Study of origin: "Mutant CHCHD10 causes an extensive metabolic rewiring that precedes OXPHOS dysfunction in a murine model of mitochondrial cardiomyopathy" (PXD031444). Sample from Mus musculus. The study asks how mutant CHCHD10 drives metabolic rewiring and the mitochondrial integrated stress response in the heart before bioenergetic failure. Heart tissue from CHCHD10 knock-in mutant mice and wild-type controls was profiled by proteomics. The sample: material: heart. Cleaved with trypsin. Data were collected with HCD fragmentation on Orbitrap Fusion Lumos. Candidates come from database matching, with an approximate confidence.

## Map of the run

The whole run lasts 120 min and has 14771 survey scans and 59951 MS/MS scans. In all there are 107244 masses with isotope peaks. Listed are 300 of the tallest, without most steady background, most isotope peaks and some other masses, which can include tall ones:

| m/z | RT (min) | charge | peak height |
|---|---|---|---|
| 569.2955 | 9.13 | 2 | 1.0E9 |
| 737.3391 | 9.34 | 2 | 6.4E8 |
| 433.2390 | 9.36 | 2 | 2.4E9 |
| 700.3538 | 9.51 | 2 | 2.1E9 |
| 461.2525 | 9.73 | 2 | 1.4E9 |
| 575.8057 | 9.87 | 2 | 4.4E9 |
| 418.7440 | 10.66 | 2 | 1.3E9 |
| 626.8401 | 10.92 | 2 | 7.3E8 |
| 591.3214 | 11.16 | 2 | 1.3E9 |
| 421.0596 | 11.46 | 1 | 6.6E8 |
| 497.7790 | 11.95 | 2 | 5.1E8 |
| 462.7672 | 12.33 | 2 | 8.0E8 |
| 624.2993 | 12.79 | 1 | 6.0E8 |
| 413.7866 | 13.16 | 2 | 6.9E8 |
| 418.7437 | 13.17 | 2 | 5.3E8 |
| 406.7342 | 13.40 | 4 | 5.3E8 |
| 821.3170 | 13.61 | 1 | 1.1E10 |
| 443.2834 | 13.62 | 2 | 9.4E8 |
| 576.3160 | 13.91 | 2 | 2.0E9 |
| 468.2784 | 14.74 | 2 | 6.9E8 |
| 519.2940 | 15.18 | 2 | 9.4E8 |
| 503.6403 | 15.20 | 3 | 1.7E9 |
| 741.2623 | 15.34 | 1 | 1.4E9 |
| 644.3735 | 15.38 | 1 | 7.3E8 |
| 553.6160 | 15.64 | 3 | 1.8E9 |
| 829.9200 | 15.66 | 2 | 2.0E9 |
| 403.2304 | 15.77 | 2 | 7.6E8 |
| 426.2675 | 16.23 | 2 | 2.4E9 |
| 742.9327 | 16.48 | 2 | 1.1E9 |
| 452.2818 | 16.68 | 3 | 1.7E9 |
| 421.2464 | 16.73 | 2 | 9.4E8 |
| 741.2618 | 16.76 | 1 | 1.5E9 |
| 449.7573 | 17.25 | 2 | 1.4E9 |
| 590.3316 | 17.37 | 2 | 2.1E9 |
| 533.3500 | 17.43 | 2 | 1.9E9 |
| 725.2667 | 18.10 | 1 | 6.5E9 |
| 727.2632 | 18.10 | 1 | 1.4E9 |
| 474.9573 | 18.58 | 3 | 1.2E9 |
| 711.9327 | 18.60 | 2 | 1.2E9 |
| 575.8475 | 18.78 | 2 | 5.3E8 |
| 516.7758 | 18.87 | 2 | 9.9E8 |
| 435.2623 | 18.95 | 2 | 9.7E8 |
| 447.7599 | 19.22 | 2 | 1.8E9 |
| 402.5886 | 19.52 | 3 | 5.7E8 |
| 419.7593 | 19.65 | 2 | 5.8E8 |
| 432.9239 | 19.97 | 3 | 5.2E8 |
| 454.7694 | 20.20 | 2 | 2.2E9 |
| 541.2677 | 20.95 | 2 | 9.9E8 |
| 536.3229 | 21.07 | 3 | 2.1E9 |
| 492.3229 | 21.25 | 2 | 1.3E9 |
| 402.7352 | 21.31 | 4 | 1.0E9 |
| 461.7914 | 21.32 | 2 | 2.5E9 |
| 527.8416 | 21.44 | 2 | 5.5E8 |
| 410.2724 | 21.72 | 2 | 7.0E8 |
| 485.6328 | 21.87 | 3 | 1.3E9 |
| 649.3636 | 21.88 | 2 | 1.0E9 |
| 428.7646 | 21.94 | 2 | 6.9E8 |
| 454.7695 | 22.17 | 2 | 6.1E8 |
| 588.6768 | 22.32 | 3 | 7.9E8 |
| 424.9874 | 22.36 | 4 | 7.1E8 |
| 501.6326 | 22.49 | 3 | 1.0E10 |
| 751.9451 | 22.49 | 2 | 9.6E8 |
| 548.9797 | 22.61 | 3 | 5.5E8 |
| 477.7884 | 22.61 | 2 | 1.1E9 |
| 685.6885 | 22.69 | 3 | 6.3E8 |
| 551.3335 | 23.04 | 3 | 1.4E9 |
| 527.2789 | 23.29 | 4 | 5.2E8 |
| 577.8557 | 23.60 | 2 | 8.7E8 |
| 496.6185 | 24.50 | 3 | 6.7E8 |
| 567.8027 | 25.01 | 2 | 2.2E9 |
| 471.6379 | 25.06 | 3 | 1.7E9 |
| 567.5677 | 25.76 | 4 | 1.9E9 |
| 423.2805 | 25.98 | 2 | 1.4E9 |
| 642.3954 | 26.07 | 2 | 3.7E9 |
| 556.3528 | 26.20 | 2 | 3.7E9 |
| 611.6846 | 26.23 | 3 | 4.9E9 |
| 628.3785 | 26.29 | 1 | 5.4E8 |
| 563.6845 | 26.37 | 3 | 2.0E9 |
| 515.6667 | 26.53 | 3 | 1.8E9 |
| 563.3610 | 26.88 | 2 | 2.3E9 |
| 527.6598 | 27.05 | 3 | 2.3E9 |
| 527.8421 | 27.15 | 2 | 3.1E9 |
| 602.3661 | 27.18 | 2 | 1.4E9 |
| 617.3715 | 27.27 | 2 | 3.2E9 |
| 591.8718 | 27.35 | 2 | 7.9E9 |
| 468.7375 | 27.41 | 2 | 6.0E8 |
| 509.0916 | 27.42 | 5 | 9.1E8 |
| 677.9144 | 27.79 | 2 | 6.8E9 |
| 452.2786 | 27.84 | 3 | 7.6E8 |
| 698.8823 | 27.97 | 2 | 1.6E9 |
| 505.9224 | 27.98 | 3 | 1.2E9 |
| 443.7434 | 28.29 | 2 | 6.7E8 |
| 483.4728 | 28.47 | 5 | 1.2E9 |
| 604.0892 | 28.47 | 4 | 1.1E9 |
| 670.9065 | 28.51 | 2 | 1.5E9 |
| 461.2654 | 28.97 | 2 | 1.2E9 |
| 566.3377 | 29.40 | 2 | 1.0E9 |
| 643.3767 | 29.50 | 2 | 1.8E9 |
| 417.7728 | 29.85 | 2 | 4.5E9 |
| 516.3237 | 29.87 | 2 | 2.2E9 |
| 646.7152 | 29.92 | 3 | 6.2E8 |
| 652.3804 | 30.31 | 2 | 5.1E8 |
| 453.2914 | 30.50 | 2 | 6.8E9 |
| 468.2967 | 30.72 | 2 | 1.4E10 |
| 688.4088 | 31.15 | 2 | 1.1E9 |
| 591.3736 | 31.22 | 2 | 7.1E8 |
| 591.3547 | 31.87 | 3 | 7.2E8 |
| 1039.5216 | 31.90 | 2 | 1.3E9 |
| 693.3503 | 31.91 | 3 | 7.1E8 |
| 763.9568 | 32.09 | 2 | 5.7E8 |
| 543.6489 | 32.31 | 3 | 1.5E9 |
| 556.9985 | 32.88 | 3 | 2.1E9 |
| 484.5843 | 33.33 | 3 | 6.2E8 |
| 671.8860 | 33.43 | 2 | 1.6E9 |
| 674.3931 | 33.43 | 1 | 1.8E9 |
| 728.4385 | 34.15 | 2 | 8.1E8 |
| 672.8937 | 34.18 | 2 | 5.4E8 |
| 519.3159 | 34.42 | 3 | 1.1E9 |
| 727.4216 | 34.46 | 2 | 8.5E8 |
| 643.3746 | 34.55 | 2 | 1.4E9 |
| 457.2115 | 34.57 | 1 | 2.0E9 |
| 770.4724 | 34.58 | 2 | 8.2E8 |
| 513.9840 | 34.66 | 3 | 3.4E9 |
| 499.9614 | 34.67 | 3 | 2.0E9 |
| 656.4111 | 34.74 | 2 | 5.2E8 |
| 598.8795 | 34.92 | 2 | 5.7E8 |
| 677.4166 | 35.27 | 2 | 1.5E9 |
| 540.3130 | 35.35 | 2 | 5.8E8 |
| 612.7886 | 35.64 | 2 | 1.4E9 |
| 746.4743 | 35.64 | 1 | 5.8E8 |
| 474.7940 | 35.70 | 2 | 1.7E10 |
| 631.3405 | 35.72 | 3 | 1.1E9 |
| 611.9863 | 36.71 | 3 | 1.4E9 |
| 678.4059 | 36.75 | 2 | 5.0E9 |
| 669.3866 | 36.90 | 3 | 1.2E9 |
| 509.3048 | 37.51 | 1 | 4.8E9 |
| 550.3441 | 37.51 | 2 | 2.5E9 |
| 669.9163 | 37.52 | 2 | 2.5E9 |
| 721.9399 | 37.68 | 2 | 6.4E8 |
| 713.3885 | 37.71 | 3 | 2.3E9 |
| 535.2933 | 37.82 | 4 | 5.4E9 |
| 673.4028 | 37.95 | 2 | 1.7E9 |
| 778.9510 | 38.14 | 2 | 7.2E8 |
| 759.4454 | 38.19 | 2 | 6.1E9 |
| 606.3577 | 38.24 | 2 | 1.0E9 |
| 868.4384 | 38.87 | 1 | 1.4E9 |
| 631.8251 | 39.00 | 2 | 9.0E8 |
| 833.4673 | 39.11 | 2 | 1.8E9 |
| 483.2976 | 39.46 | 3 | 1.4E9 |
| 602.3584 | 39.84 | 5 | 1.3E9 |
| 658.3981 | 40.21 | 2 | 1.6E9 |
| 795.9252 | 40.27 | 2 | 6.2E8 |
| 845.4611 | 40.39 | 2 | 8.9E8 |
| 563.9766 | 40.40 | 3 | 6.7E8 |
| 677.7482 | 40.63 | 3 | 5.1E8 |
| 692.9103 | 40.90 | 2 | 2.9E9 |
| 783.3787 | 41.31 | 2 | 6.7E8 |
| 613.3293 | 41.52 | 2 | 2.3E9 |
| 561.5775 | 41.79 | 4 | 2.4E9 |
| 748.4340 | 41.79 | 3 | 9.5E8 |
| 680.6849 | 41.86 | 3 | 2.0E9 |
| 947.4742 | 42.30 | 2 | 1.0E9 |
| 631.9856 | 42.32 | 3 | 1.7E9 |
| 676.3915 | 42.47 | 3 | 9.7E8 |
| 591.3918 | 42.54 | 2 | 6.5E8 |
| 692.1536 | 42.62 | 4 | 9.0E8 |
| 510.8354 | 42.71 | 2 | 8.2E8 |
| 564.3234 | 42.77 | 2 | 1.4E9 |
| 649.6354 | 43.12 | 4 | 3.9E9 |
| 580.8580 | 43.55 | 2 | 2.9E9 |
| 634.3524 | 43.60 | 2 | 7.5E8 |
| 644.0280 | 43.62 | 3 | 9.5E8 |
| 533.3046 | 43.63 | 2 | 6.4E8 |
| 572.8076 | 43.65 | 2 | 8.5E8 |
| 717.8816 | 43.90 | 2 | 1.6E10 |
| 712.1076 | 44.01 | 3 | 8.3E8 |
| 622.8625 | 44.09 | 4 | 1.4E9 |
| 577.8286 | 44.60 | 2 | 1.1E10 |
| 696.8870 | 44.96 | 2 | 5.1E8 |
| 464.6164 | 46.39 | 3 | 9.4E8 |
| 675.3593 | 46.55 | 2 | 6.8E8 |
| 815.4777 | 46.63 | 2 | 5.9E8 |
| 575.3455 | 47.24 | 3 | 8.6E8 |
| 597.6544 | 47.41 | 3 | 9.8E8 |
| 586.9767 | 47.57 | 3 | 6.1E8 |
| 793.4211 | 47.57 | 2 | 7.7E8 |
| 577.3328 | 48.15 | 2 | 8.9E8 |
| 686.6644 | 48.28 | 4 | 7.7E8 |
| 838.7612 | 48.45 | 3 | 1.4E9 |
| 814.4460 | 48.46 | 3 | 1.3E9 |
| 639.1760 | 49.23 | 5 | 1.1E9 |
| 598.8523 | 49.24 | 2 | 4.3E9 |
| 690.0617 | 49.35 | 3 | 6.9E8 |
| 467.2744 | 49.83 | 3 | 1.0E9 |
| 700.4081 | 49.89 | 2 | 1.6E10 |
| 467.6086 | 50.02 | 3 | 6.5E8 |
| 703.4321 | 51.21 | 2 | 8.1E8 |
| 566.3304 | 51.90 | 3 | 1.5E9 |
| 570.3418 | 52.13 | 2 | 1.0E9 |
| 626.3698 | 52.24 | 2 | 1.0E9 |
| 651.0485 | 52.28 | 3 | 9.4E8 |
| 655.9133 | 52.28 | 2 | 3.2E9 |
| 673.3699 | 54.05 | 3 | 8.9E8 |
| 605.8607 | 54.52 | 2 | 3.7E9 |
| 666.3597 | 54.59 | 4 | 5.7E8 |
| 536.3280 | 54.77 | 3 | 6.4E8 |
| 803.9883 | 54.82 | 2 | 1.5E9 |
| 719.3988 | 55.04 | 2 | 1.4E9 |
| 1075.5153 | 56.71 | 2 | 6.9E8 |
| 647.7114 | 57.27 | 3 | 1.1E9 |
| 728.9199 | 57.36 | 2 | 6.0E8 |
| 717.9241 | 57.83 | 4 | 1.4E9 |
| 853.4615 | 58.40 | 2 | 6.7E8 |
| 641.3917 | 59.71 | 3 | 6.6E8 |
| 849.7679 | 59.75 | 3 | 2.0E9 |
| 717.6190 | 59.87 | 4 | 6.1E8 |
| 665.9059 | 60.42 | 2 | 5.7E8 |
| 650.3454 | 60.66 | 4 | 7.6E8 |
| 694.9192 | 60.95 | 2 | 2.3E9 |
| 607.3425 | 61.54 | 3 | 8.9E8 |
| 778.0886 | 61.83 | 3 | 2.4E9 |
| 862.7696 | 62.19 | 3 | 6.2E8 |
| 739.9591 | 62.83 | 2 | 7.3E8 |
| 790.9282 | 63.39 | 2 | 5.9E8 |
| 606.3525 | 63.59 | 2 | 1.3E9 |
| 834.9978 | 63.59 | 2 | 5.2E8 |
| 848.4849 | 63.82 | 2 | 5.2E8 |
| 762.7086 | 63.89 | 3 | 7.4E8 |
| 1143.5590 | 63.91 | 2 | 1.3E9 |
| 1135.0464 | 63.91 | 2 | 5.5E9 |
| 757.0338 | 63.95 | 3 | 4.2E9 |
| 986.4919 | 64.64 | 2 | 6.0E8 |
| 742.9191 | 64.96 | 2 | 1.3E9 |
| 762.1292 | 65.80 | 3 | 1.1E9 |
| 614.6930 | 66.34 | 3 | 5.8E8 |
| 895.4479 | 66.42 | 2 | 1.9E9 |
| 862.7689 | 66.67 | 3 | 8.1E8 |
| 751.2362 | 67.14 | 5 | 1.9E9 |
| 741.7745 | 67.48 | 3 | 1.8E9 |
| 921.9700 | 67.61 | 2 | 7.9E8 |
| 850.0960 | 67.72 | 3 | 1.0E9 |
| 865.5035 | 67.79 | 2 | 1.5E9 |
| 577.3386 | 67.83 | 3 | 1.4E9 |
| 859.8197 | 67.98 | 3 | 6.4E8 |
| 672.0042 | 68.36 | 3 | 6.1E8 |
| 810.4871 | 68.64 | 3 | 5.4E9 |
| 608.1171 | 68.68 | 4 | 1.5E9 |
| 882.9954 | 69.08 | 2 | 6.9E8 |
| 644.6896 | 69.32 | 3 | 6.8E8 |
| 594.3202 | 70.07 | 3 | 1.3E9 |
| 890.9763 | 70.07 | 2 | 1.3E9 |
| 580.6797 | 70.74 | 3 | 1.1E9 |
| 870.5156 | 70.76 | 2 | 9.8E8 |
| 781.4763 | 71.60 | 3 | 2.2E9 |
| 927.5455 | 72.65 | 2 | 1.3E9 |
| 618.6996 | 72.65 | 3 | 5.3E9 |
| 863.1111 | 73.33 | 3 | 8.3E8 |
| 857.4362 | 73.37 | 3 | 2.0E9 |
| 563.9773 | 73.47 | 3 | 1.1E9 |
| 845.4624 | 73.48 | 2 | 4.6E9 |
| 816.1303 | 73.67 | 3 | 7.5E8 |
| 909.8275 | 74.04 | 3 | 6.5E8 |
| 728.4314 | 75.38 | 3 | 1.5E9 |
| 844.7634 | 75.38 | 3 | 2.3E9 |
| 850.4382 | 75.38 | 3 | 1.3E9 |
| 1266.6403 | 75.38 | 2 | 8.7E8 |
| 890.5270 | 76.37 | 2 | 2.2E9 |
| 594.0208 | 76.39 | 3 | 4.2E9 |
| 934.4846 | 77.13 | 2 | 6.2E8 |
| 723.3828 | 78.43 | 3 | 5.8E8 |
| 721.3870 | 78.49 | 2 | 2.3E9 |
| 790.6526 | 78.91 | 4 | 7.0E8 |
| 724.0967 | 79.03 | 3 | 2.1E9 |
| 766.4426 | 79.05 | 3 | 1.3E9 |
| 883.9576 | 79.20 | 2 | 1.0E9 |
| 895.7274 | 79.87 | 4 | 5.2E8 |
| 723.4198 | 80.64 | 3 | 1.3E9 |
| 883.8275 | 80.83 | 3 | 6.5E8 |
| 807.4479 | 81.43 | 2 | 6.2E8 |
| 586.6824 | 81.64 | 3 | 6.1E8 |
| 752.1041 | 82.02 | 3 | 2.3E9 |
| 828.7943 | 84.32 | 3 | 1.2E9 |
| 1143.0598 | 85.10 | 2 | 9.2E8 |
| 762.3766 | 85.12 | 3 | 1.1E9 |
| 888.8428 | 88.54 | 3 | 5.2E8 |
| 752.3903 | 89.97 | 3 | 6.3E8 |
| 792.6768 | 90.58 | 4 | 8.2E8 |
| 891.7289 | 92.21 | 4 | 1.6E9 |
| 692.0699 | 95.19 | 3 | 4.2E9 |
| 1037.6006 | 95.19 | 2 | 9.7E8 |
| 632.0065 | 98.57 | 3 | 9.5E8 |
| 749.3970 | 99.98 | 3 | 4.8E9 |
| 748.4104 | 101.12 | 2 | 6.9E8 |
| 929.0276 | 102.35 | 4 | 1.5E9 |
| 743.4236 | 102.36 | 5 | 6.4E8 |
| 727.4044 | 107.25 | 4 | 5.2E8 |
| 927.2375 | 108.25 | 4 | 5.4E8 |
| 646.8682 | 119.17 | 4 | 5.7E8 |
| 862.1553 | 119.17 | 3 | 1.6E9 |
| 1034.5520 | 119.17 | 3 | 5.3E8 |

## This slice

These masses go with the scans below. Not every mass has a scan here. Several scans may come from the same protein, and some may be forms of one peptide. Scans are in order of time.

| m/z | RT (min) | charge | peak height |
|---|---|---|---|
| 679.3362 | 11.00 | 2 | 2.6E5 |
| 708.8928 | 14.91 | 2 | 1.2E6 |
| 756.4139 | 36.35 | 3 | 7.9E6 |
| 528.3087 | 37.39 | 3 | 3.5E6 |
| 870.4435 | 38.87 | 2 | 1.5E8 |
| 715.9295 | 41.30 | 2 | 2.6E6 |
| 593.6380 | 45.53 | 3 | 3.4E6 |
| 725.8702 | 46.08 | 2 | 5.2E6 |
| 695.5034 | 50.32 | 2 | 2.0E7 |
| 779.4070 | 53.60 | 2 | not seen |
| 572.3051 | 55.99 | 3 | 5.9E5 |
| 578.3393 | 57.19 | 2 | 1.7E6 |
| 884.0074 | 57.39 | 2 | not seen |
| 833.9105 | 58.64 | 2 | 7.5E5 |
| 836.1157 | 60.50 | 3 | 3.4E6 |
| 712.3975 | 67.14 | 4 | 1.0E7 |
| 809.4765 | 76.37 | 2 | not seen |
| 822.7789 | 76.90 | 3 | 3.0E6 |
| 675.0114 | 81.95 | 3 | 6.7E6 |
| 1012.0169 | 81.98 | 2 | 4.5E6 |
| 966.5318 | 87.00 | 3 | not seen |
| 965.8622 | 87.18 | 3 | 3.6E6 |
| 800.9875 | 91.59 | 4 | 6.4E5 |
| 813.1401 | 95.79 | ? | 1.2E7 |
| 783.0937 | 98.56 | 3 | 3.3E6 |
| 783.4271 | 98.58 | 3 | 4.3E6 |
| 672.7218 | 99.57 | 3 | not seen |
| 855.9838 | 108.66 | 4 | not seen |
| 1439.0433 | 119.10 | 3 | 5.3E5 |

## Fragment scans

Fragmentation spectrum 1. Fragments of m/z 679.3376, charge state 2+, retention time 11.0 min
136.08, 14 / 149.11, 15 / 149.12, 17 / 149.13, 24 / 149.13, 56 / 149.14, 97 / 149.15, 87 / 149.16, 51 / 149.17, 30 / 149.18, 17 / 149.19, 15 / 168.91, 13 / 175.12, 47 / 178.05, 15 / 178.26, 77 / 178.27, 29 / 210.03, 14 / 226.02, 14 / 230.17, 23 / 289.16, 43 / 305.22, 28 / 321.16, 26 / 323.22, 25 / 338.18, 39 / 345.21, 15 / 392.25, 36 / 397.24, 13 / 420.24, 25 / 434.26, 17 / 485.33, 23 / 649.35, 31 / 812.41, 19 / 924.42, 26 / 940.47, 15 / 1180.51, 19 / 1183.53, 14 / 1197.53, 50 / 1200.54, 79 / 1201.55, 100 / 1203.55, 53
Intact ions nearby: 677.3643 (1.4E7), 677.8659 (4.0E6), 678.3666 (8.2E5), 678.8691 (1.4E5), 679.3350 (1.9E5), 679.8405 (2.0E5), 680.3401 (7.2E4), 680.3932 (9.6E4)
Annotation:
mz,ion
175.12,y1 +R
289.16,y2 +N
924.42,y7
434.26,b1 +[TMTpro]-E
649.35,b3 +SQ
812.41,b4 +Y
940.47,b5 +Q
136.08,Imm-Y
305.22,whole tag
Top hit: [TMTpro]-ESQYQENR
ID confidence: 85%
Protein: DISP complex protein LRCH3 (Lrch3, Q8BVU0)

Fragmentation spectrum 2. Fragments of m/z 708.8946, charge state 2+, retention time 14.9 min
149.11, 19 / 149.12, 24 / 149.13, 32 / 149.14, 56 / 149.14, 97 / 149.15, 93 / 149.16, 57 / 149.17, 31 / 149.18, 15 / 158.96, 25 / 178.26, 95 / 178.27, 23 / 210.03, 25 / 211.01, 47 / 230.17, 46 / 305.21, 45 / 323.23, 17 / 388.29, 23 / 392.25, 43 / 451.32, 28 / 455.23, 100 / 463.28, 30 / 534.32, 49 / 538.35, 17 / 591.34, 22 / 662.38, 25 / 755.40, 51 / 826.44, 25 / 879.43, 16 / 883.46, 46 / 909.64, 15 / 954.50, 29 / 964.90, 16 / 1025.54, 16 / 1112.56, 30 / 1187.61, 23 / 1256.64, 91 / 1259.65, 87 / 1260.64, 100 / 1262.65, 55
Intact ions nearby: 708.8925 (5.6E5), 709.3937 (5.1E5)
Annotation:
mz,ion
451.32,y1 +K[TMTpro]
538.35,y2 +S
755.40,y4 +GC[Carbamidomethyl]
826.44,y5 +A
883.46,y6 +G
954.50,y7 +A
1025.54,y8 +A
392.25,b1 +[TMTpro]-S
463.28,b2 +A
534.32,b3 +A
591.34,b4 +G
662.38,b5 +A
879.43,b7 +GC[Carbamidomethyl]
305.21,whole tag
Top hit: [TMTpro]-SAAGAGC[Carbamidomethyl]SK[TMTpro]
ID confidence: 99%
Protein: rRNA methyltransferase 3, mitochondrial (Mrm3, Q5ND52)

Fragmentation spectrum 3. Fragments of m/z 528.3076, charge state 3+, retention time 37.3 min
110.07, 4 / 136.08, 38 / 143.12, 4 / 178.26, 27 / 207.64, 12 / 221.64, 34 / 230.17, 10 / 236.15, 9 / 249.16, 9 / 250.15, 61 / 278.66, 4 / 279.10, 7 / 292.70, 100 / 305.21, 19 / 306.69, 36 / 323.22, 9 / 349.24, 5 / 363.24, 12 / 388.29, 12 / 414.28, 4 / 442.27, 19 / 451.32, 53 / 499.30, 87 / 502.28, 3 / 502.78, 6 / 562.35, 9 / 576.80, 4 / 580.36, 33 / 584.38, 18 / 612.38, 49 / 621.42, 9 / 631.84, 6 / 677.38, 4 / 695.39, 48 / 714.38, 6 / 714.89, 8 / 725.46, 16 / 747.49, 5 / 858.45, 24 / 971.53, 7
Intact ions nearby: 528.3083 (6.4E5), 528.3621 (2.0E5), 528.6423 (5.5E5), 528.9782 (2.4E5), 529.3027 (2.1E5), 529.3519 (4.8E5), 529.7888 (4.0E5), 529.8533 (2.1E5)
Annotation:
mz,ion
451.32,y1 +K[TMTpro]
580.36,y2 +E
695.39,y3 +D
858.45,y4 +Y
971.53,y5 +L
442.27,b1 +[TMTpro]-H
221.64,b1++
499.30,b2 +G
250.15,b2++
612.38,b3 +I
306.69,b3++
725.46,b4 +L
363.24,b4++
502.28,b6++ +YD
562.35,y2-H2O
677.38,y3-H2O
414.28,a1
584.38,a3
279.10,internal YD
110.07,Imm-H
136.08,Imm-Y
305.21,whole tag
Top hit: [TMTpro]-HGILYDEK[TMTpro]
ID confidence: 99%
Protein: Complement factor H-related 1 (Cfhr1, Q61406)

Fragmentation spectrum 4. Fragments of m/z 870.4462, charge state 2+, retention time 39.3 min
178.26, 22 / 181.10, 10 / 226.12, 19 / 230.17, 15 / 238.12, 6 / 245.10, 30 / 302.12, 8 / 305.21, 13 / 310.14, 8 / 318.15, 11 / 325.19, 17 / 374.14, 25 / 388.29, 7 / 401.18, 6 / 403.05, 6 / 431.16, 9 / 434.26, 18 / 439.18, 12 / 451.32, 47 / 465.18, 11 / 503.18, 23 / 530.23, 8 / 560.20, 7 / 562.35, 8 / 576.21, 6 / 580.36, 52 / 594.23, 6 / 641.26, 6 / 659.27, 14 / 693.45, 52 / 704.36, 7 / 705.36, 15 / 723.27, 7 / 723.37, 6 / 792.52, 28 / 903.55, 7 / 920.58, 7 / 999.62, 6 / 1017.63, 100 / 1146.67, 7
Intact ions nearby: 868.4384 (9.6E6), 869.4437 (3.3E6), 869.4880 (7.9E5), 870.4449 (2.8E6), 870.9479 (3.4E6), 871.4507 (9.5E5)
Annotation:
mz,ion
451.32,y1 +K[TMTpro]
580.36,y2 +E
693.45,y3 +I
792.52,y4 +V
920.58,y5 +Q
1017.63,y6 +P
1146.67,y7 +E
318.15,b3 +YGP
465.18,b4 +M[Oxidation]
594.23,b5 +E
723.27,b6 +E
562.35,y2-H2O
903.55,y5-NH3
999.62,y6-H2O
401.18,b4-CH4SO
530.23,b5-CH4SO
576.21,b5-H2O
659.27,b6-CH4SO
226.12,internal PQ
245.10,internal PM[Oxidation]
302.12,internal GPM[Oxidation]
325.19,internal PQV
374.14,internal PM[Oxidation]E
431.16,internal GPM[Oxidation]E
503.18,internal PM[Oxidation]EE
305.21,whole tag
Top hit: YGPM[Oxidation]EEPQVIEK[TMTpro]
ID confidence: 95%
Protein: Phospholipid hydroperoxide glutathione peroxidase GPX4 (Gpx4, O70325)

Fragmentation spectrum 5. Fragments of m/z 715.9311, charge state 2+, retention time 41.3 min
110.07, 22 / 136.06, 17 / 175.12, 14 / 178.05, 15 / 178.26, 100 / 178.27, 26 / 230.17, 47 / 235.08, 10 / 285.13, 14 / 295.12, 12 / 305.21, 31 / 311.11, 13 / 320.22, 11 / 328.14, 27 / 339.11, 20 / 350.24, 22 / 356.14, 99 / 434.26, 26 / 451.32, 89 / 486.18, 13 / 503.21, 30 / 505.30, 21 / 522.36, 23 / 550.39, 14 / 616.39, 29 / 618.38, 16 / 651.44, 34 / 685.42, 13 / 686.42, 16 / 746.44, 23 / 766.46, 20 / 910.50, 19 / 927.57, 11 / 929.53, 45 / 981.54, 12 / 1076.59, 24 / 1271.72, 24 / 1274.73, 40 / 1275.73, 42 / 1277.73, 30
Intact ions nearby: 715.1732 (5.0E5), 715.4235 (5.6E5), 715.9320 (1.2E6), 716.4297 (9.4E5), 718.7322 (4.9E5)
Annotation:
mz,ion
451.32,y1 +K[TMTpro]
522.36,y2 +A
685.42,y3 +Y
434.26,b1 +[TMTpro]-E
505.30,b2 +A
618.38,b3 +L
746.44,b4 +Q
305.21,whole tag
Top hit: [TMTpro]-EALQYAK[TMTpro]
ID confidence: 99%
Protein: E3 ubiquitin-protein ligase RMND5A (Rmnd5a, Q80YQ8)

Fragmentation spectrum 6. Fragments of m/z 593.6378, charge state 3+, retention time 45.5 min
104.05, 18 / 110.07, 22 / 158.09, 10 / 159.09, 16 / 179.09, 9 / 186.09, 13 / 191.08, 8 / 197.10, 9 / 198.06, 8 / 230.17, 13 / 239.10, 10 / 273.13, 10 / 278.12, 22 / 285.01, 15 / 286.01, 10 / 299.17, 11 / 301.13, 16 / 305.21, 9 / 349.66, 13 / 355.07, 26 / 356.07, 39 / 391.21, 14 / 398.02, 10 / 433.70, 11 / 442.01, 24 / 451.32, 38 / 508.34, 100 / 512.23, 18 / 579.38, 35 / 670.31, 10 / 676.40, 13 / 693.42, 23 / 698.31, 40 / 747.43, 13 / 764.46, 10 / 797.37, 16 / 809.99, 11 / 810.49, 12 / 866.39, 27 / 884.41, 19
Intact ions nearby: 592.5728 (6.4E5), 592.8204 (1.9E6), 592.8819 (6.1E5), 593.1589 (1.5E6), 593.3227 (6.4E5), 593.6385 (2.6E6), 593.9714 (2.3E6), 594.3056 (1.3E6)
Annotation:
mz,ion
451.32,y1 +K[TMTpro]
508.34,y2 +G
579.38,y3 +A
693.42,y4 +N
764.46,y5 +A
301.13,b2 +HY
512.23,b5 +GPG
698.31,b6 +W
349.66,b6++
797.37,b7 +V
884.41,b8 +S
676.40,y4-NH3
747.43,y5-NH3
866.39,b8-H2O
433.70,b8-H2O++
273.13,a2
670.31,a6
158.09,internal AN-CO
186.09,internal AN
104.05,Imm-M
110.07,Imm-H
159.09,Imm-W
305.21,whole tag
Top hit: HYGPGWVSMANAGK[TMTpro]
ID confidence: 99%
Protein: Peptidyl-prolyl cis-trans isomerase B (Ppib, P24369)

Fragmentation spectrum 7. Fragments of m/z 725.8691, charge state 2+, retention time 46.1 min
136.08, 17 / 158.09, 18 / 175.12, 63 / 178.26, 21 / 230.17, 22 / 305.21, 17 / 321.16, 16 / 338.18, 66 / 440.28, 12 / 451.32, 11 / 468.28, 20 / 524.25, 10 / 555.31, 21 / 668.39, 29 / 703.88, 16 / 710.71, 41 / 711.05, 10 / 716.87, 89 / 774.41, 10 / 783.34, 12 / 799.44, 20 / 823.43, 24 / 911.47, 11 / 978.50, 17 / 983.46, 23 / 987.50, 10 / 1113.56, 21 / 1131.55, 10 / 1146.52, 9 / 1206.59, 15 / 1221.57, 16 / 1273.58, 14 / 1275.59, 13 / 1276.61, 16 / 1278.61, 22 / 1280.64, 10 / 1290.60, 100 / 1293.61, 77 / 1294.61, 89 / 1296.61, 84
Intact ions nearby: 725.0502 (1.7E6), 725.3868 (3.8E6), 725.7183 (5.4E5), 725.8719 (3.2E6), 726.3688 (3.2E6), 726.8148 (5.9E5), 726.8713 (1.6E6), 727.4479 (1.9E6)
Annotation:
mz,ion
175.12,y1 +R
338.18,y2 +Y
524.25,y4 +GE
783.34,y6 +MQ
983.46,y8 +SI
468.28,b1 +[TMTpro]-Y
555.31,b2 +S
668.39,b3 +I
799.44,b4 +M
1113.56,b7 +QGE
1276.61,b8 +Y
158.09,y1-NH3
321.16,y2-NH3
440.28,a1
136.08,Imm-Y
305.21,whole tag
Top hit: [TMTpro]-YSIMQGEYR
ID confidence: 99%
Protein: Cadherin-5 (Cdh5, P55284)

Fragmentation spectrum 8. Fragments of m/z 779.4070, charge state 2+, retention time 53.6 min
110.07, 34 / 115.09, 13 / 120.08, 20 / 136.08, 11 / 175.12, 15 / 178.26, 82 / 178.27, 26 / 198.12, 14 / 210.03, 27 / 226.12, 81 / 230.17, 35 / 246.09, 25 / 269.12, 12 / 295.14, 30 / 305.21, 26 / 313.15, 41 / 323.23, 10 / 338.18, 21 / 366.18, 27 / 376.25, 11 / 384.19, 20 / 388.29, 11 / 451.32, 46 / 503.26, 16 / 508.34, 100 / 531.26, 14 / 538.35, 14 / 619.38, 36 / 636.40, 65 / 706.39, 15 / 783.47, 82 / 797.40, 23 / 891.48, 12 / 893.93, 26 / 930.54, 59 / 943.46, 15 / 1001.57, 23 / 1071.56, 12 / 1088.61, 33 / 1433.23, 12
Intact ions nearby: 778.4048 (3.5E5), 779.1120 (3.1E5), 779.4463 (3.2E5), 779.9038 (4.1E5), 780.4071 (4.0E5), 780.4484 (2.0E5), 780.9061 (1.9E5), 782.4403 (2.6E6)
Annotation: -
Top hit: no reliable match

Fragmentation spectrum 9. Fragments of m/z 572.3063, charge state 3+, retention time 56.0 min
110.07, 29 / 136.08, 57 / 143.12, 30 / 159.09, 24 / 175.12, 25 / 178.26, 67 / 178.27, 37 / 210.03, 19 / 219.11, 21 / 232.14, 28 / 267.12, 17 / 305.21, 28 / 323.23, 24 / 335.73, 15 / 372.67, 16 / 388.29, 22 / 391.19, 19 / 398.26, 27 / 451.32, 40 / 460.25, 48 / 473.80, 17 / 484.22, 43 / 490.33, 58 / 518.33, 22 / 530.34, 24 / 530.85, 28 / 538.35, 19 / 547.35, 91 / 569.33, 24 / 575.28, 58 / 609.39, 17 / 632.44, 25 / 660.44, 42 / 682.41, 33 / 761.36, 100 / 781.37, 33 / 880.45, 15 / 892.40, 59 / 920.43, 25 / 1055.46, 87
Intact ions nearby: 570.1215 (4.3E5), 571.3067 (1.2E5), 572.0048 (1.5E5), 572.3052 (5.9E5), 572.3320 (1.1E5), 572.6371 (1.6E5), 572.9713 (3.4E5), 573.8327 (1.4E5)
Annotation:
mz,ion
175.12,y1 +R
232.14,y2 +G
460.25,y4 +VE
575.28,y5 +D
761.36,y6 +W
892.40,y7 +M
1055.46,y8 +Y
490.33,b2 +GK[TMTpro]
547.35,b3 +G
660.44,b4 +I
372.67,y6-NH3++
632.44,a4
136.08,Imm-Y
159.09,Imm-W
305.21,whole tag
Top hit: GK[TMTpro]GIYMWDVEGR
ID confidence: 90%
Protein: Ornithine aminotransferase, mitochondrial (Oat, P29758)

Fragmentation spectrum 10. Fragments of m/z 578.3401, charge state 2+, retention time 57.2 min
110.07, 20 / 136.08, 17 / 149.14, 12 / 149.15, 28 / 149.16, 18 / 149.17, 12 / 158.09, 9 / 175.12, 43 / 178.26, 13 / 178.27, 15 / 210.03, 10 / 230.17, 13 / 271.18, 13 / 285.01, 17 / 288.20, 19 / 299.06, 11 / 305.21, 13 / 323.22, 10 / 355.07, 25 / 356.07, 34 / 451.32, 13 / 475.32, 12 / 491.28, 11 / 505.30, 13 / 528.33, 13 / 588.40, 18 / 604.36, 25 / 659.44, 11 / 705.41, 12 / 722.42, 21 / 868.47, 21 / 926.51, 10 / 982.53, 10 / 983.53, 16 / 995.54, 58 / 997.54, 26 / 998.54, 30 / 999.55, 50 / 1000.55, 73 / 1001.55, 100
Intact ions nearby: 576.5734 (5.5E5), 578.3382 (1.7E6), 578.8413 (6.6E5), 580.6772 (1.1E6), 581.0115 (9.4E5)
Annotation:
mz,ion
175.12,y1 +R
288.20,y2 +I
722.42,y6
505.30,b2 +[TMTpro]-EA
604.36,b3 +V
705.41,b4 +T
868.47,b5 +Y
158.09,y1-NH3
271.18,y2-NH3
136.08,Imm-Y
305.21,whole tag
Top hit: [TMTpro]-EAVTYIR
ID confidence: 99%
Protein: Protein ABHD15 (Abhd15, Q5F2F2)

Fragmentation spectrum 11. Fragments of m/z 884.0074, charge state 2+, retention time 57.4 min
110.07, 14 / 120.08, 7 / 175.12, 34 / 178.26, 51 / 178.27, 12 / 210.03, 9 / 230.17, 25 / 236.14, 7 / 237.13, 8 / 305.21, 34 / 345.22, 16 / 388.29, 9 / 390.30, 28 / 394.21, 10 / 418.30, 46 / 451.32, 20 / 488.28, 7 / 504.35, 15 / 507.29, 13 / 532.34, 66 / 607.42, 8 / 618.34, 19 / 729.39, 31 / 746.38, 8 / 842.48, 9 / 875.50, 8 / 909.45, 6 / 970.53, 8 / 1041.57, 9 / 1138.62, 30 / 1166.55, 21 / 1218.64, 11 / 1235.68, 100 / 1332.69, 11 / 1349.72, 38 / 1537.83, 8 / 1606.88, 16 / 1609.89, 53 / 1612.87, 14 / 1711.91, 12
Annotation:
mz,ion
175.12,y1 +R
345.22,y3 +GL
729.39,y7
842.48,y8 +L
970.53,y9 +Q
1041.57,y10 +A
1138.62,y11 +P
1235.68,y12 +P
618.34,y12++
1349.72,y13 +N
418.30,b1 +[TMTpro]-L
532.34,b2 +N
1218.64,y12-NH3
1332.69,y13-NH3
390.30,a1
504.35,a2
875.50,prec-NH3++
394.21,internal PPAQ
507.29,internal PPAQL
305.21,whole tag
Top hit: [TMTpro]-LNPPAQLPASEGLR
ID confidence: 99%
Protein: Microtubule-associated protein 1S (Map1s, Q8C052)

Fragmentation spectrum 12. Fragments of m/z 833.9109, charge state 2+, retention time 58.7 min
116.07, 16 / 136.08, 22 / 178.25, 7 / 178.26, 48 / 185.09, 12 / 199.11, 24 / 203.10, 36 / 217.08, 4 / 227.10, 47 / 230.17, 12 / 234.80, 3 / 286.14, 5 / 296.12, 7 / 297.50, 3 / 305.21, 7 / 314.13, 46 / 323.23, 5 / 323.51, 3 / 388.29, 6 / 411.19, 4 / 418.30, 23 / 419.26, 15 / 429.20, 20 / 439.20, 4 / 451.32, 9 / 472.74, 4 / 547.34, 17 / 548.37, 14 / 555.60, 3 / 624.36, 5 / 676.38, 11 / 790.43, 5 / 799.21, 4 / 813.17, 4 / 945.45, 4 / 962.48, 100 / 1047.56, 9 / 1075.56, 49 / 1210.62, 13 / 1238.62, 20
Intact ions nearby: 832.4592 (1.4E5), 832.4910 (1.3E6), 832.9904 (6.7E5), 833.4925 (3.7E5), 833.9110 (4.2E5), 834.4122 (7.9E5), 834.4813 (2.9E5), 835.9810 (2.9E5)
Annotation:
mz,ion
116.07,y1 +P
203.10,y2 +S
429.20,y4 +PE
418.30,b1 +[TMTpro]-L
547.34,b2 +E
676.38,b3 +E
790.43,b4 +N
962.48,b6 +GD
1075.56,b7 +L
1238.62,b8 +Y
185.09,y2-H2O
314.13,y3-H2O
411.19,y4-H2O
945.45,b6-NH3
1047.56,a7
1210.62,a8
199.11,internal PE-CO
217.08,internal ES
227.10,internal PE
286.14,internal GDL
136.08,Imm-Y
305.21,whole tag
Top hit: [TMTpro]-LEENGDLYPESP
ID confidence: 99%
Protein: WD repeat-containing protein 41 (Wdr41, Q3UDP0)

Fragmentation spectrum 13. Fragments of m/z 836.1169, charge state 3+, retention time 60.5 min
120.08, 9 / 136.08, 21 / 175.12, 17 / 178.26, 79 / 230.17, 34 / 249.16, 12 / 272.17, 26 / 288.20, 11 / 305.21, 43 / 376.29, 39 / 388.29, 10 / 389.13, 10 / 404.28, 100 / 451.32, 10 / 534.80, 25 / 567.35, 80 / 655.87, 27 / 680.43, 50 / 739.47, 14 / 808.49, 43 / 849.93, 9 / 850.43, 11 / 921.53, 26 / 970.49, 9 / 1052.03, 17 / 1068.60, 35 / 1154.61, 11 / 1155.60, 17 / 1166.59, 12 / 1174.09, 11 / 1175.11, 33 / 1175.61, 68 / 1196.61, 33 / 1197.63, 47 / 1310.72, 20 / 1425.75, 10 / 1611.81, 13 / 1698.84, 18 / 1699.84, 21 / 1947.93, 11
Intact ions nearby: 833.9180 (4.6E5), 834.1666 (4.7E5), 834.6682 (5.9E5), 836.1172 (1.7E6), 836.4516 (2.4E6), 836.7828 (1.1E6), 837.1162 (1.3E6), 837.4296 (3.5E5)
Annotation:
mz,ion
175.12,y1 +R
272.17,y2 +P
921.53,y5 +GC[Carbamidomethyl]K[TMTpro]
1068.60,y6 +F
534.80,y6++
1197.63,y7 +E
1310.72,y8 +I
655.87,y8++
1425.75,y9 +D
1611.81,y11 +GE
1698.84,y12 +S
849.93,y12++
970.49,y14++ +IQ
1052.03,y15++ +Y
404.28,b1 +[TMTpro]-V
567.35,b2 +Y
680.43,b3 +I
808.49,b4 +Q
1196.61,b8
376.29,a1
389.13,internal SGED
120.08,Imm-F
136.08,Imm-Y
305.21,whole tag
850.43,y12++ isotope
1699.84,y12 isotope
Top hit: [TMTpro]-VYIQSGEDIEFGC[Carbamidomethyl]K[TMTpro]PR
ID confidence: 99%
Protein: Complement factor H-related 1 (Cfhr1, Q61406)

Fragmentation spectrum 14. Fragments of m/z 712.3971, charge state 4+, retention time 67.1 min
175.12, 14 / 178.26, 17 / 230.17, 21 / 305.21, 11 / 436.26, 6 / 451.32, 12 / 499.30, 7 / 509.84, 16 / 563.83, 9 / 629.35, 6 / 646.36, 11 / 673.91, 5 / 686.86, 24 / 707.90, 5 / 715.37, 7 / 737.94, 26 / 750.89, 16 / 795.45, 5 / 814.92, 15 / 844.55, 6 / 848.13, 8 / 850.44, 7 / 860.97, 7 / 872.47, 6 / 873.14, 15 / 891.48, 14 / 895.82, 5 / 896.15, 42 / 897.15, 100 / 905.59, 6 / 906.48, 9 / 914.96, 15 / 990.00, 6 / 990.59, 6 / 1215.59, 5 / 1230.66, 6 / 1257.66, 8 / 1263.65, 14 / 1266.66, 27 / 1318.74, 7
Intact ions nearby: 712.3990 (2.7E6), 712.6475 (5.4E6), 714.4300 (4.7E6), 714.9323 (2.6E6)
Annotation:
mz,ion
175.12,y1 +R
905.59,y5
509.84,y6++ +L
673.91,y9++ +QAE
737.94,y11++ +GA
795.45,y12++ +D
860.97,y13++ +M
436.26,b1 +[TMTpro]-M
499.30,b3++ +K[TMTpro]E
563.83,b4++ +E
629.35,b5++ +M
686.86,b6++ +D
715.37,b7++ +G
750.89,b8++ +A
814.92,b9++ +Q
850.44,b10++ +A
914.96,b11++ +E
891.48,b16+++
707.90,prec-H2O++++
305.21,whole tag
Top hit: [TMTpro]-MK[TMTpro]EEMDGAQAELNALK[TMTpro]R
ID confidence: 99%
Protein: Tumor susceptibility gene 101 protein (Tsg101, Q61187)

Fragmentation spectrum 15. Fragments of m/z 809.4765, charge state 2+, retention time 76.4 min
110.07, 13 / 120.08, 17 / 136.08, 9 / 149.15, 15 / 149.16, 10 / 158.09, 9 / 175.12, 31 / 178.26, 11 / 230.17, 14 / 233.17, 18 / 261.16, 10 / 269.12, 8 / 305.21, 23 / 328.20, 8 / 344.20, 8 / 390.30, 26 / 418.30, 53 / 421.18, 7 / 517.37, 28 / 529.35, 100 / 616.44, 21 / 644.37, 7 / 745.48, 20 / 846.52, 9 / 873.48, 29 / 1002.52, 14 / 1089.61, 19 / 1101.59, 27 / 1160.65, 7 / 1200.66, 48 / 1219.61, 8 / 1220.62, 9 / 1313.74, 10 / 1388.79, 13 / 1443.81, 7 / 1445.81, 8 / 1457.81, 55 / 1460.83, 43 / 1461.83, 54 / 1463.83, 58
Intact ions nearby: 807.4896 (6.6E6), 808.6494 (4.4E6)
Annotation:
mz,ion
175.12,y1 +R
529.35,y5
644.37,y6 +D
873.48,y8 +TQ
1002.52,y9 +E
1101.59,y10 +V
1200.66,y11 +V
418.30,b1 +[TMTpro]-I
517.37,b2 +V
616.44,b3 +V
745.48,b4 +E
846.52,b5 +T
1089.61,b7 +QD
1160.65,b8 +A
158.09,y1-NH3
328.20,y3-NH3
1313.74,b10-NH3
390.30,a1
305.21,whole tag
Top hit: [TMTpro]-IVVETQDALGLR
ID confidence: 99%
Protein: Cadherin-5 (Cdh5, P55284)

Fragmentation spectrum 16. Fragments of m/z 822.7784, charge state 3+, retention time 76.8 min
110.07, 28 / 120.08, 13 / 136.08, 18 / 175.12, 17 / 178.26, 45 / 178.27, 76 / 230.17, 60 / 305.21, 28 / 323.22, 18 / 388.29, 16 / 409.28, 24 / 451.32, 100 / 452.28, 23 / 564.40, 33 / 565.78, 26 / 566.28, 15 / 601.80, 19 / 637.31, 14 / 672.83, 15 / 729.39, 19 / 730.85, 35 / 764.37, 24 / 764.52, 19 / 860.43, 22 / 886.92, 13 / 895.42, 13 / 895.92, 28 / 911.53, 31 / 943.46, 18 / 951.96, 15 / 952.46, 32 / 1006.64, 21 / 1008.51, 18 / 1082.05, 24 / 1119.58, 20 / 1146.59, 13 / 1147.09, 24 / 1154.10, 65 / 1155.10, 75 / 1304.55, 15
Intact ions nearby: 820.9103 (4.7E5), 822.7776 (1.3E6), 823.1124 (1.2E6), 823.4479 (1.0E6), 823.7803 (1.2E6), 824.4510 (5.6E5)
Annotation:
mz,ion
451.32,y1 +K[TMTpro]
564.40,y2 +I
764.52,y4 +SL
1006.64,y6 +EL
452.28,b1 +[TMTpro]-F
729.39,b3 +NY
860.43,b4 +M
730.85,b9++
895.42,b12++ +ELS
951.96,b13++ +L
1008.51,b14++ +I
943.46,b13-NH3++
120.08,Imm-F
136.08,Imm-Y
305.21,whole tag
895.92,b12++ isotope
952.46,b13++ isotope
Top hit: [TMTpro]-FNYMAEREDELSLIK[TMTpro]
ID confidence: 99%
Protein: SH2/SH3 adapter protein Nck1 (Nck1, Q99M51)

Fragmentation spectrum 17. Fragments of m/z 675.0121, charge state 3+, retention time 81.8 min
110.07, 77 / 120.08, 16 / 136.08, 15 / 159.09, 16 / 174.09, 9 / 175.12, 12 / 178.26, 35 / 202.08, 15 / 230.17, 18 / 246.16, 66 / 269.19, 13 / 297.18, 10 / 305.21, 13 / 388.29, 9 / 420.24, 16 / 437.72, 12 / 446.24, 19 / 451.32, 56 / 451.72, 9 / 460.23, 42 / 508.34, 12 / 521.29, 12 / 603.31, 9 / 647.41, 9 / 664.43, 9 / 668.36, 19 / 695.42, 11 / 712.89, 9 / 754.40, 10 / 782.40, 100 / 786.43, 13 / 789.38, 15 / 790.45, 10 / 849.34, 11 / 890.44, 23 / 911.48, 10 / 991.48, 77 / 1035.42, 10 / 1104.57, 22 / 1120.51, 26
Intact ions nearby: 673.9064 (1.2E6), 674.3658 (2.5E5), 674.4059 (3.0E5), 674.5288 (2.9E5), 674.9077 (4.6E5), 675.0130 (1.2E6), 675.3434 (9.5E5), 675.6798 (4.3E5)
Annotation:
mz,ion
175.12,y1 +R
246.16,y2 +A
603.31,y5 +LED
789.38,y6 +W
890.44,y7 +T
991.48,y8 +T
1104.57,y9 +L
420.24,b1 +[TMTpro]-D
521.29,b2 +T
668.36,b3 +F
782.40,b4 +N
460.23,b5++ +H
451.72,b5-NH3++
754.40,a4
110.07,Imm-H
120.08,Imm-F
159.09,Imm-W
305.21,whole tag
Top hit: [TMTpro]-DTFNHLTTWLEDAR
ID confidence: 99%
Protein: Ras-related protein Rab-2A (Rab2a, P53994)

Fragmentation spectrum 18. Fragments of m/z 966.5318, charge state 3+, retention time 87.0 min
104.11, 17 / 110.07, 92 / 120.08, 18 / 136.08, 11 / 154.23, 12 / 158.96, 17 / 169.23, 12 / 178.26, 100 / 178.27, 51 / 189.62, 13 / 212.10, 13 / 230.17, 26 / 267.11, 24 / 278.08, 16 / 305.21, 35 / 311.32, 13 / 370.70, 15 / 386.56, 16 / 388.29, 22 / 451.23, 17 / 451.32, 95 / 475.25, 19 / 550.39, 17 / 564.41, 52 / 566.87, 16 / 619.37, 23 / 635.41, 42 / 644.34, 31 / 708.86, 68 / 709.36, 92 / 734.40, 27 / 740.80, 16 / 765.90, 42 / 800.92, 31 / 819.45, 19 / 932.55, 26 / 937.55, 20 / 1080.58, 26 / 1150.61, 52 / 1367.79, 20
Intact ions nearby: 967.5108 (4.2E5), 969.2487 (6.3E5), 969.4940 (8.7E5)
Annotation:
mz,ion
451.32,y1 +K[TMTpro]
564.41,y2 +L
619.37,b3 +[TMTpro]-NLS
734.40,b4 +D
1150.61,b8
644.34,b9++ +H
708.86,b10++ +E
800.92,b12++ +IA
451.23,internal LAHE
110.07,Imm-H
120.08,Imm-F
305.21,whole tag
709.36,b10++ isotope
Top hit: [TMTpro]-NLSDMTLAHEIAVNENFQLK[TMTpro] with an M+2 precursor
ID confidence: 80%
Protein: T-complex protein 11-like protein 2 (Tcp11l2, Q8K1H7), if the peptide is right

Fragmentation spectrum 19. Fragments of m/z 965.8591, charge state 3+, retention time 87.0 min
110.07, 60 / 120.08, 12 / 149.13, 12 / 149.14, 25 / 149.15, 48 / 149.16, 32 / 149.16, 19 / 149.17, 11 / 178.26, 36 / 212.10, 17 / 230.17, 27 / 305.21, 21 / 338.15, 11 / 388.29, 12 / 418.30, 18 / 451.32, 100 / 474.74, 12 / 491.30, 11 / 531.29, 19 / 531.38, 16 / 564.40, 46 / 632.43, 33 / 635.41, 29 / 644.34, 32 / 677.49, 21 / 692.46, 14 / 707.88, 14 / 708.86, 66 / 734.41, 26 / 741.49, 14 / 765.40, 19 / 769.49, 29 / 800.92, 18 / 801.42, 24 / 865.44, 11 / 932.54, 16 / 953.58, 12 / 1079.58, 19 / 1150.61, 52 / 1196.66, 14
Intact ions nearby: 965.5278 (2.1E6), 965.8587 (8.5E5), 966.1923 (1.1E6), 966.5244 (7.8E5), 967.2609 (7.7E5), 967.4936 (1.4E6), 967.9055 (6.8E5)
Annotation:
mz,ion
451.32,y1 +K[TMTpro]
564.40,y2 +L
692.46,y3 +Q
953.58,y5 +NF
1196.66,y7 +NE
734.41,b4
865.44,b5 +M
1079.58,b7 +TL
1150.61,b8 +A
644.34,b9++ +H
708.86,b10++ +E
765.40,b11++ +I
800.92,b12++ +A
338.15,internal AHE
110.07,Imm-H
120.08,Imm-F
305.21,whole tag
801.42,b12++ isotope
Top hit: [TMTpro]-NLSDMTLAHEIAVNENFQLK[TMTpro]
ID confidence: 98%
Protein: T-complex protein 11-like protein 2 (Tcp11l2, Q8K1H7)

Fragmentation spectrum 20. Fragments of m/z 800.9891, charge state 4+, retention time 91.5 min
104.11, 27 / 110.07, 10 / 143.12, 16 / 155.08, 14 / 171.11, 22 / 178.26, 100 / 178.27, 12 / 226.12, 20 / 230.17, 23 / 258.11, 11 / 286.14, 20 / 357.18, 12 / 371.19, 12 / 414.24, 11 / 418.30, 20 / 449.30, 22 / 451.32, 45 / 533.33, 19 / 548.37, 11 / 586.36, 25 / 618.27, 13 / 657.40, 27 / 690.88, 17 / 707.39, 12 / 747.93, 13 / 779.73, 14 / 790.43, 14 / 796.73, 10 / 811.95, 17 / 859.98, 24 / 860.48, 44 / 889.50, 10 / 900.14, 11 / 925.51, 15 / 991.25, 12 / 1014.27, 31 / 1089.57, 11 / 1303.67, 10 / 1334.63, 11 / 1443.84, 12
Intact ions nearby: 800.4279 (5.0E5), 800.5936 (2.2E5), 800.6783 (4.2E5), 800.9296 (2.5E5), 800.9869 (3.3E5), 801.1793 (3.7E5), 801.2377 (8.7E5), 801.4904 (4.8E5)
Annotation:
mz,ion
451.32,y1 +K[TMTpro]
418.30,b1 +[TMTpro]-L
533.33,b2 +D
790.43,b4 +QE
889.50,b5 +V
1089.57,b7 +AE
1303.67,b9 +VD
925.51,b11++ +K[TMTpro]N
859.98,b10-NH3++
796.73,prec-NH3++++
357.18,internal QEV
860.48,b10-NH3++ isotope
Top hit: [TMTpro]-LDQEVAEVDK[TMTpro]NIELLK[TMTpro]K[TMTpro]
ID confidence: 99%
Protein: Tumor susceptibility gene 101 protein (Tsg101, Q61187)

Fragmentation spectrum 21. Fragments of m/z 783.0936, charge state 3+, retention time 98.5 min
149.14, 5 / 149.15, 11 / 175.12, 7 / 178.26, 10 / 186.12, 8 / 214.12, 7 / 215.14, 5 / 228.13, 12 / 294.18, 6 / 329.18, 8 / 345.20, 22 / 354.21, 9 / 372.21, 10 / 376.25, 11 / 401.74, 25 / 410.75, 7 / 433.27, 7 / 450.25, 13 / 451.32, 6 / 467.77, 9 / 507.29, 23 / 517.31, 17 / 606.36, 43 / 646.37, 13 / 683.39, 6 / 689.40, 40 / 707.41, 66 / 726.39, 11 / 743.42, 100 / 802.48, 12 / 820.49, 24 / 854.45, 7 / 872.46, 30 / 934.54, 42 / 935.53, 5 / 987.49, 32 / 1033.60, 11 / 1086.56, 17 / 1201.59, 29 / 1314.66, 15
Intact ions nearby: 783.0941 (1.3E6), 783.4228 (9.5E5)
Annotation:
mz,ion
175.12,y1 +R
450.25,y3 +FQ
646.37,y5 +PV
743.42,y6 +P
372.21,y6++
872.46,y7 +E
987.49,y8 +D
1086.56,y9 +V
1201.59,y10 +D
1314.66,y11 +L
376.25,b1 +[TMTpro]-A
507.29,b2 +M
606.36,b3 +V
707.41,b4 +T
820.49,b5 +I
934.54,b6 +N
1033.60,b7 +V
726.39,y6-NH3
854.45,y7-H2O
689.40,b4-H2O
802.48,b5-H2O
186.12,internal NV-CO
214.12,internal NV
215.14,internal TI
228.13,internal IN
294.18,internal PPV
329.18,internal TIN
Top hit: [TMTpro]-AMVTINVLDVDEPPVFQR
ID confidence: 99%
Protein: Cadherin-5 (Cdh5, P55284)

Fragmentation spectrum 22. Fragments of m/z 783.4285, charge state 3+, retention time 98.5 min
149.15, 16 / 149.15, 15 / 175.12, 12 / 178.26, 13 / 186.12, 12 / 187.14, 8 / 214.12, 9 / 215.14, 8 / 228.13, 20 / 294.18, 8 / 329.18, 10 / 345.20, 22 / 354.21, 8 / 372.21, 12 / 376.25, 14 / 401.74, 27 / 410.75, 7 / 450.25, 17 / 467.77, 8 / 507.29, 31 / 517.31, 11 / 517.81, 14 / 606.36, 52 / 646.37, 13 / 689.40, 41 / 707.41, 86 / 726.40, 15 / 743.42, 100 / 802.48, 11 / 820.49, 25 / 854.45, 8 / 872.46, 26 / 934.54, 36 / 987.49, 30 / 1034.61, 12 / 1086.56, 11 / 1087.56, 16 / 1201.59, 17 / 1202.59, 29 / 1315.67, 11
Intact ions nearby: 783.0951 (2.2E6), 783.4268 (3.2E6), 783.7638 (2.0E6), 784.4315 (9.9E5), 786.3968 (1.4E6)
Annotation:
mz,ion
175.12,y1 +R
450.25,y3 +FQ
646.37,y5 +PV
743.42,y6 +P
372.21,y6++
872.46,y7 +E
987.49,y8 +D
1086.56,y9 +V
1201.59,y10 +D
376.25,b1 +[TMTpro]-A
507.29,b2 +M
606.36,b3 +V
707.41,b4 +T
820.49,b5 +I
934.54,b6 +N
726.40,y6-NH3
854.45,y7-H2O
689.40,b4-H2O
802.48,b5-H2O
186.12,internal NV-CO
187.14,internal TI-CO
214.12,internal NV
215.14,internal TI
228.13,internal IN
294.18,internal PPV
329.18,internal TIN
1087.56,y9 isotope
1202.59,y10 isotope
Top hit: [TMTpro]-AMVTINVLDVDEPPVFQR with an M+1 precursor
ID confidence: 99%
Protein: Cadherin-5 (Cdh5, P55284)

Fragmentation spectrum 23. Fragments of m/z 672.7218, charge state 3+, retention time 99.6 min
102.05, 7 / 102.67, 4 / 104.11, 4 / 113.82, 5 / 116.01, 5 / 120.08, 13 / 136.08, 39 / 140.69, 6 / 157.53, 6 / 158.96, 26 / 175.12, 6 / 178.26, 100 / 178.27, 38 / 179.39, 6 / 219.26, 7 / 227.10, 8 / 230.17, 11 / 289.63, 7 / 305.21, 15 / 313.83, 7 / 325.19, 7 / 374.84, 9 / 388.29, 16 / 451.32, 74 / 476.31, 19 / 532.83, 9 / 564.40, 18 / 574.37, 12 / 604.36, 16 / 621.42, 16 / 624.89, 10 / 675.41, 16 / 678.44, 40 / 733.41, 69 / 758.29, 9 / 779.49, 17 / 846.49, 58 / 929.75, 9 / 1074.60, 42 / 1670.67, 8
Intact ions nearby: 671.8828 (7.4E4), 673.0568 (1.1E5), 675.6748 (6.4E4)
Annotation:
mz,ion
451.32,y1 +K[TMTpro]
564.40,y2 +L
621.42,y3 +G
678.44,y4 +G
779.49,y5 +T
604.36,b3 +[TMTpro]-GLE
733.41,b4 +E
846.49,b5 +L
1074.60,b7 +ID
102.05,Imm-E
136.08,Imm-Y
305.21,whole tag
Top hit: [TMTpro]-GLEELIDYTGGLK[TMTpro]
ID confidence: 99%
Protein: E3 ubiquitin-protein ligase RMND5A (Rmnd5a, Q80YQ8)

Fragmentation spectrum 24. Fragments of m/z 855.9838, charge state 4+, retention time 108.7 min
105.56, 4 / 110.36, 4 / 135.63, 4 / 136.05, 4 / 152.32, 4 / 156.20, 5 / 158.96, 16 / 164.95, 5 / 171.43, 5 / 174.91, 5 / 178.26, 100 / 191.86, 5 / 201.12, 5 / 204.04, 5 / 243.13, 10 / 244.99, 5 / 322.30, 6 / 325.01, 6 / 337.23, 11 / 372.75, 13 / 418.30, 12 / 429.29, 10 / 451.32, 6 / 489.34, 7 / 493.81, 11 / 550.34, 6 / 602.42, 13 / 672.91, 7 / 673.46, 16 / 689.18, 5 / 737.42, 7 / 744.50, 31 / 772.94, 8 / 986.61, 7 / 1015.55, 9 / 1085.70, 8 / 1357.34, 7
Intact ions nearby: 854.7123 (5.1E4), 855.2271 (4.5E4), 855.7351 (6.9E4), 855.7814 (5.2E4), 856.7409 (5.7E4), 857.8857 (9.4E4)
Annotation:
mz,ion
418.30,b1 +[TMTpro]-I
489.34,b2 +A
602.42,b3 +I
673.46,b4 +A
744.50,b5 +A
986.61,b7 +LE
1085.70,b8 +V
Top hit: [TMTpro]-IAIAALEVLEEENLAENADK[TMTpro]M[Oxidation]GAILR
ID confidence: 90%
Protein: Ornithine aminotransferase, mitochondrial (Oat, P29758)

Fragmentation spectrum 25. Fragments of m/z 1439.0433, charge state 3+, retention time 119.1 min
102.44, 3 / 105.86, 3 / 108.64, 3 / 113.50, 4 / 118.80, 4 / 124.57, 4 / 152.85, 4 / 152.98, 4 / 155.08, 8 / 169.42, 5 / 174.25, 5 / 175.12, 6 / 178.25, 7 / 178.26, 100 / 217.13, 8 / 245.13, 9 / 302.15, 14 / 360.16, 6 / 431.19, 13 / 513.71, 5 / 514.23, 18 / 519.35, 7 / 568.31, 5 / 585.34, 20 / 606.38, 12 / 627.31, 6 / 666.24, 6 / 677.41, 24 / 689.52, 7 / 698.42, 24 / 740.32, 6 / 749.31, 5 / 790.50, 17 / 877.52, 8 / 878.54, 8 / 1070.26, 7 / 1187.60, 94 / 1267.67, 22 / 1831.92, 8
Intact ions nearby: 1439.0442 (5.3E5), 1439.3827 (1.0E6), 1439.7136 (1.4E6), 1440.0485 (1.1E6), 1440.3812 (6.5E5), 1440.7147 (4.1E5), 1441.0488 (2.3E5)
Annotation:
mz,ion
175.12,y1 +R
585.34,y5
698.42,y6 +L
1187.60,y10
1831.92,y16
519.35,b2 +[TMTpro]-TL
606.38,b3 +S
677.41,b4 +A
790.50,b5 +I
877.52,b6 +S
1267.67,b10
568.31,y5-NH3
155.08,internal GP
217.13,internal PF-CO
245.13,internal PF
302.15,internal FGP
431.19,internal PGFE
Top hit: [TMTpro]-TLSAISSSTDPTSYDGFGPFM[Oxidation]PGFETIPYNDLPALER with an M+1 precursor
ID confidence: 65%
Close rivals: [TMTpro]-TLSAISSSTDP[Oxidation]TSYDGFGPFMPGFETIPYNDLPALER with an M+1 precursor (prob. 10%); [TMTpro]-TLSAISSSTDPTSYDGFGP[Oxidation]FMPGFETIPYNDLPALER with an M+1 precursor (prob. 10%); [TMTpro]-TLSAISSSTDPTSYDGFGPFMP[Oxidation]GFETIPYNDLPALER with an M+1 precursor (prob. 10%)
The fragments leave the site open.
Protein: Ornithine aminotransferase, mitochondrial (Oat, P29758)

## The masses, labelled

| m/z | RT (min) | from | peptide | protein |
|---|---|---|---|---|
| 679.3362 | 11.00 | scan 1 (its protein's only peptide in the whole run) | [TMTpro]-ESQYQENR | Lrch3 (rests on one peptide) |
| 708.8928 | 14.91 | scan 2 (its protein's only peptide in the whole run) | [TMTpro]-SAAGAGC[Carbamidomethyl]SK[TMTpro] | Mrm3 (rests on one peptide) |
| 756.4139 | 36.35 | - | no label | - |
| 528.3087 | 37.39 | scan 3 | [TMTpro]-HGILYDEK[TMTpro] | Cfhr1 |
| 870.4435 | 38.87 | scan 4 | YGPM[Oxidation]EEPQVIEK[TMTpro] | Gpx4 |
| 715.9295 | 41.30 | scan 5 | [TMTpro]-EALQYAK[TMTpro] | Rmnd5a |
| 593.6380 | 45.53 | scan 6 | HYGPGWVSMANAGK[TMTpro] | Ppib |
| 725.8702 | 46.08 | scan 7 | [TMTpro]-YSIMQGEYR | Cdh5 |
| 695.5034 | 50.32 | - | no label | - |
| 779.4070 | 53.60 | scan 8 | no label | - |
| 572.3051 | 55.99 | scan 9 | GK[TMTpro]GIYMWDVEGR | Oat |
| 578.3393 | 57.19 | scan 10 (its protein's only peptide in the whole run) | [TMTpro]-EAVTYIR | Abhd15 (rests on one peptide) |
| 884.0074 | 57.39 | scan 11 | [TMTpro]-LNPPAQLPASEGLR | Map1s |
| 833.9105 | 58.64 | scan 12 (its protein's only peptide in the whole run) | [TMTpro]-LEENGDLYPESP | Wdr41 (rests on one peptide) |
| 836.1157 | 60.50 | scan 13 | [TMTpro]-VYIQSGEDIEFGC[Carbamidomethyl]K[TMTpro]PR | Cfhr1 |
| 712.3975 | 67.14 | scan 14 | [TMTpro]-MK[TMTpro]EEMDGAQAELNALK[TMTpro]R | Tsg101 |
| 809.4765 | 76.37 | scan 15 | [TMTpro]-IVVETQDALGLR | Cdh5 |
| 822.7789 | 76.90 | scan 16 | [TMTpro]-FNYMAEREDELSLIK[TMTpro] | Nck1 |
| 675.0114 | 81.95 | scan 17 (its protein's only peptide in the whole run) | [TMTpro]-DTFNHLTTWLEDAR | Rab2a (rests on one peptide) |
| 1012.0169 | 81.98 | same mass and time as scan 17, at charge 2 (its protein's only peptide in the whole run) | [TMTpro]-DTFNHLTTWLEDAR | Rab2a (rests on one peptide) |
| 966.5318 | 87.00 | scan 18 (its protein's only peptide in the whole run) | [TMTpro]-NLSDMTLAHEIAVNENFQLK[TMTpro] with an M+2 precursor (uncertain) | Tcp11l2, if the peptide is right (rests on one peptide) |
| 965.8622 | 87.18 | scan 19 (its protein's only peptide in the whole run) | [TMTpro]-NLSDMTLAHEIAVNENFQLK[TMTpro] | Tcp11l2 (rests on one peptide) |
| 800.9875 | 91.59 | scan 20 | [TMTpro]-LDQEVAEVDK[TMTpro]NIELLK[TMTpro]K[TMTpro] | Tsg101 |
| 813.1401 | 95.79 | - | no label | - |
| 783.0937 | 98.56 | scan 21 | [TMTpro]-AMVTINVLDVDEPPVFQR | Cdh5 |
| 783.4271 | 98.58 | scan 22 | [TMTpro]-AMVTINVLDVDEPPVFQR with an M+1 precursor | Cdh5 |
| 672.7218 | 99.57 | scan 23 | [TMTpro]-GLEELIDYTGGLK[TMTpro] | Rmnd5a |
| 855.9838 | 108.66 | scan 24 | [TMTpro]-IAIAALEVLEEENLAENADK[TMTpro]M[Oxidation]GAILR | Oat |
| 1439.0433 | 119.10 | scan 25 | [TMTpro]-TLSAISSSTDPTSYDGFGPFM[Oxidation]PGFETIPYNDLPALER with an M+1 precursor (site uncertain) | Oat |

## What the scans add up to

- Scans 3 and 13: 2 peptides of Complement factor H-related 1 (Cfhr1, Q61406). These scans cover residues 35-42 and 295-310 of its 343 residues.
- Scans 5 and 23: 2 peptides of E3 ubiquitin-protein ligase RMND5A (Rmnd5a, Q80YQ8). These scans cover residues 28-40 and 212-218 of its 391 residues.
- Scans 7, 15, 21 and 22: 3 peptides of Cadherin-5 (Cdh5, P55284). These scans cover residues 223-234, 293-301 and 356-373 of its 784 residues.
- Scans 9, 24 and 25: 3 peptides of Ornithine aminotransferase, mitochondrial (Oat, P29758). These scans cover residues 65-76, 181-217 and 332-357 of its 439 residues.
- Scans 14 and 20: 2 peptides of Tumor susceptibility gene 101 protein (Tsg101, Q61187). These scans cover residues 243-259 and 278-294 of its 391 residues.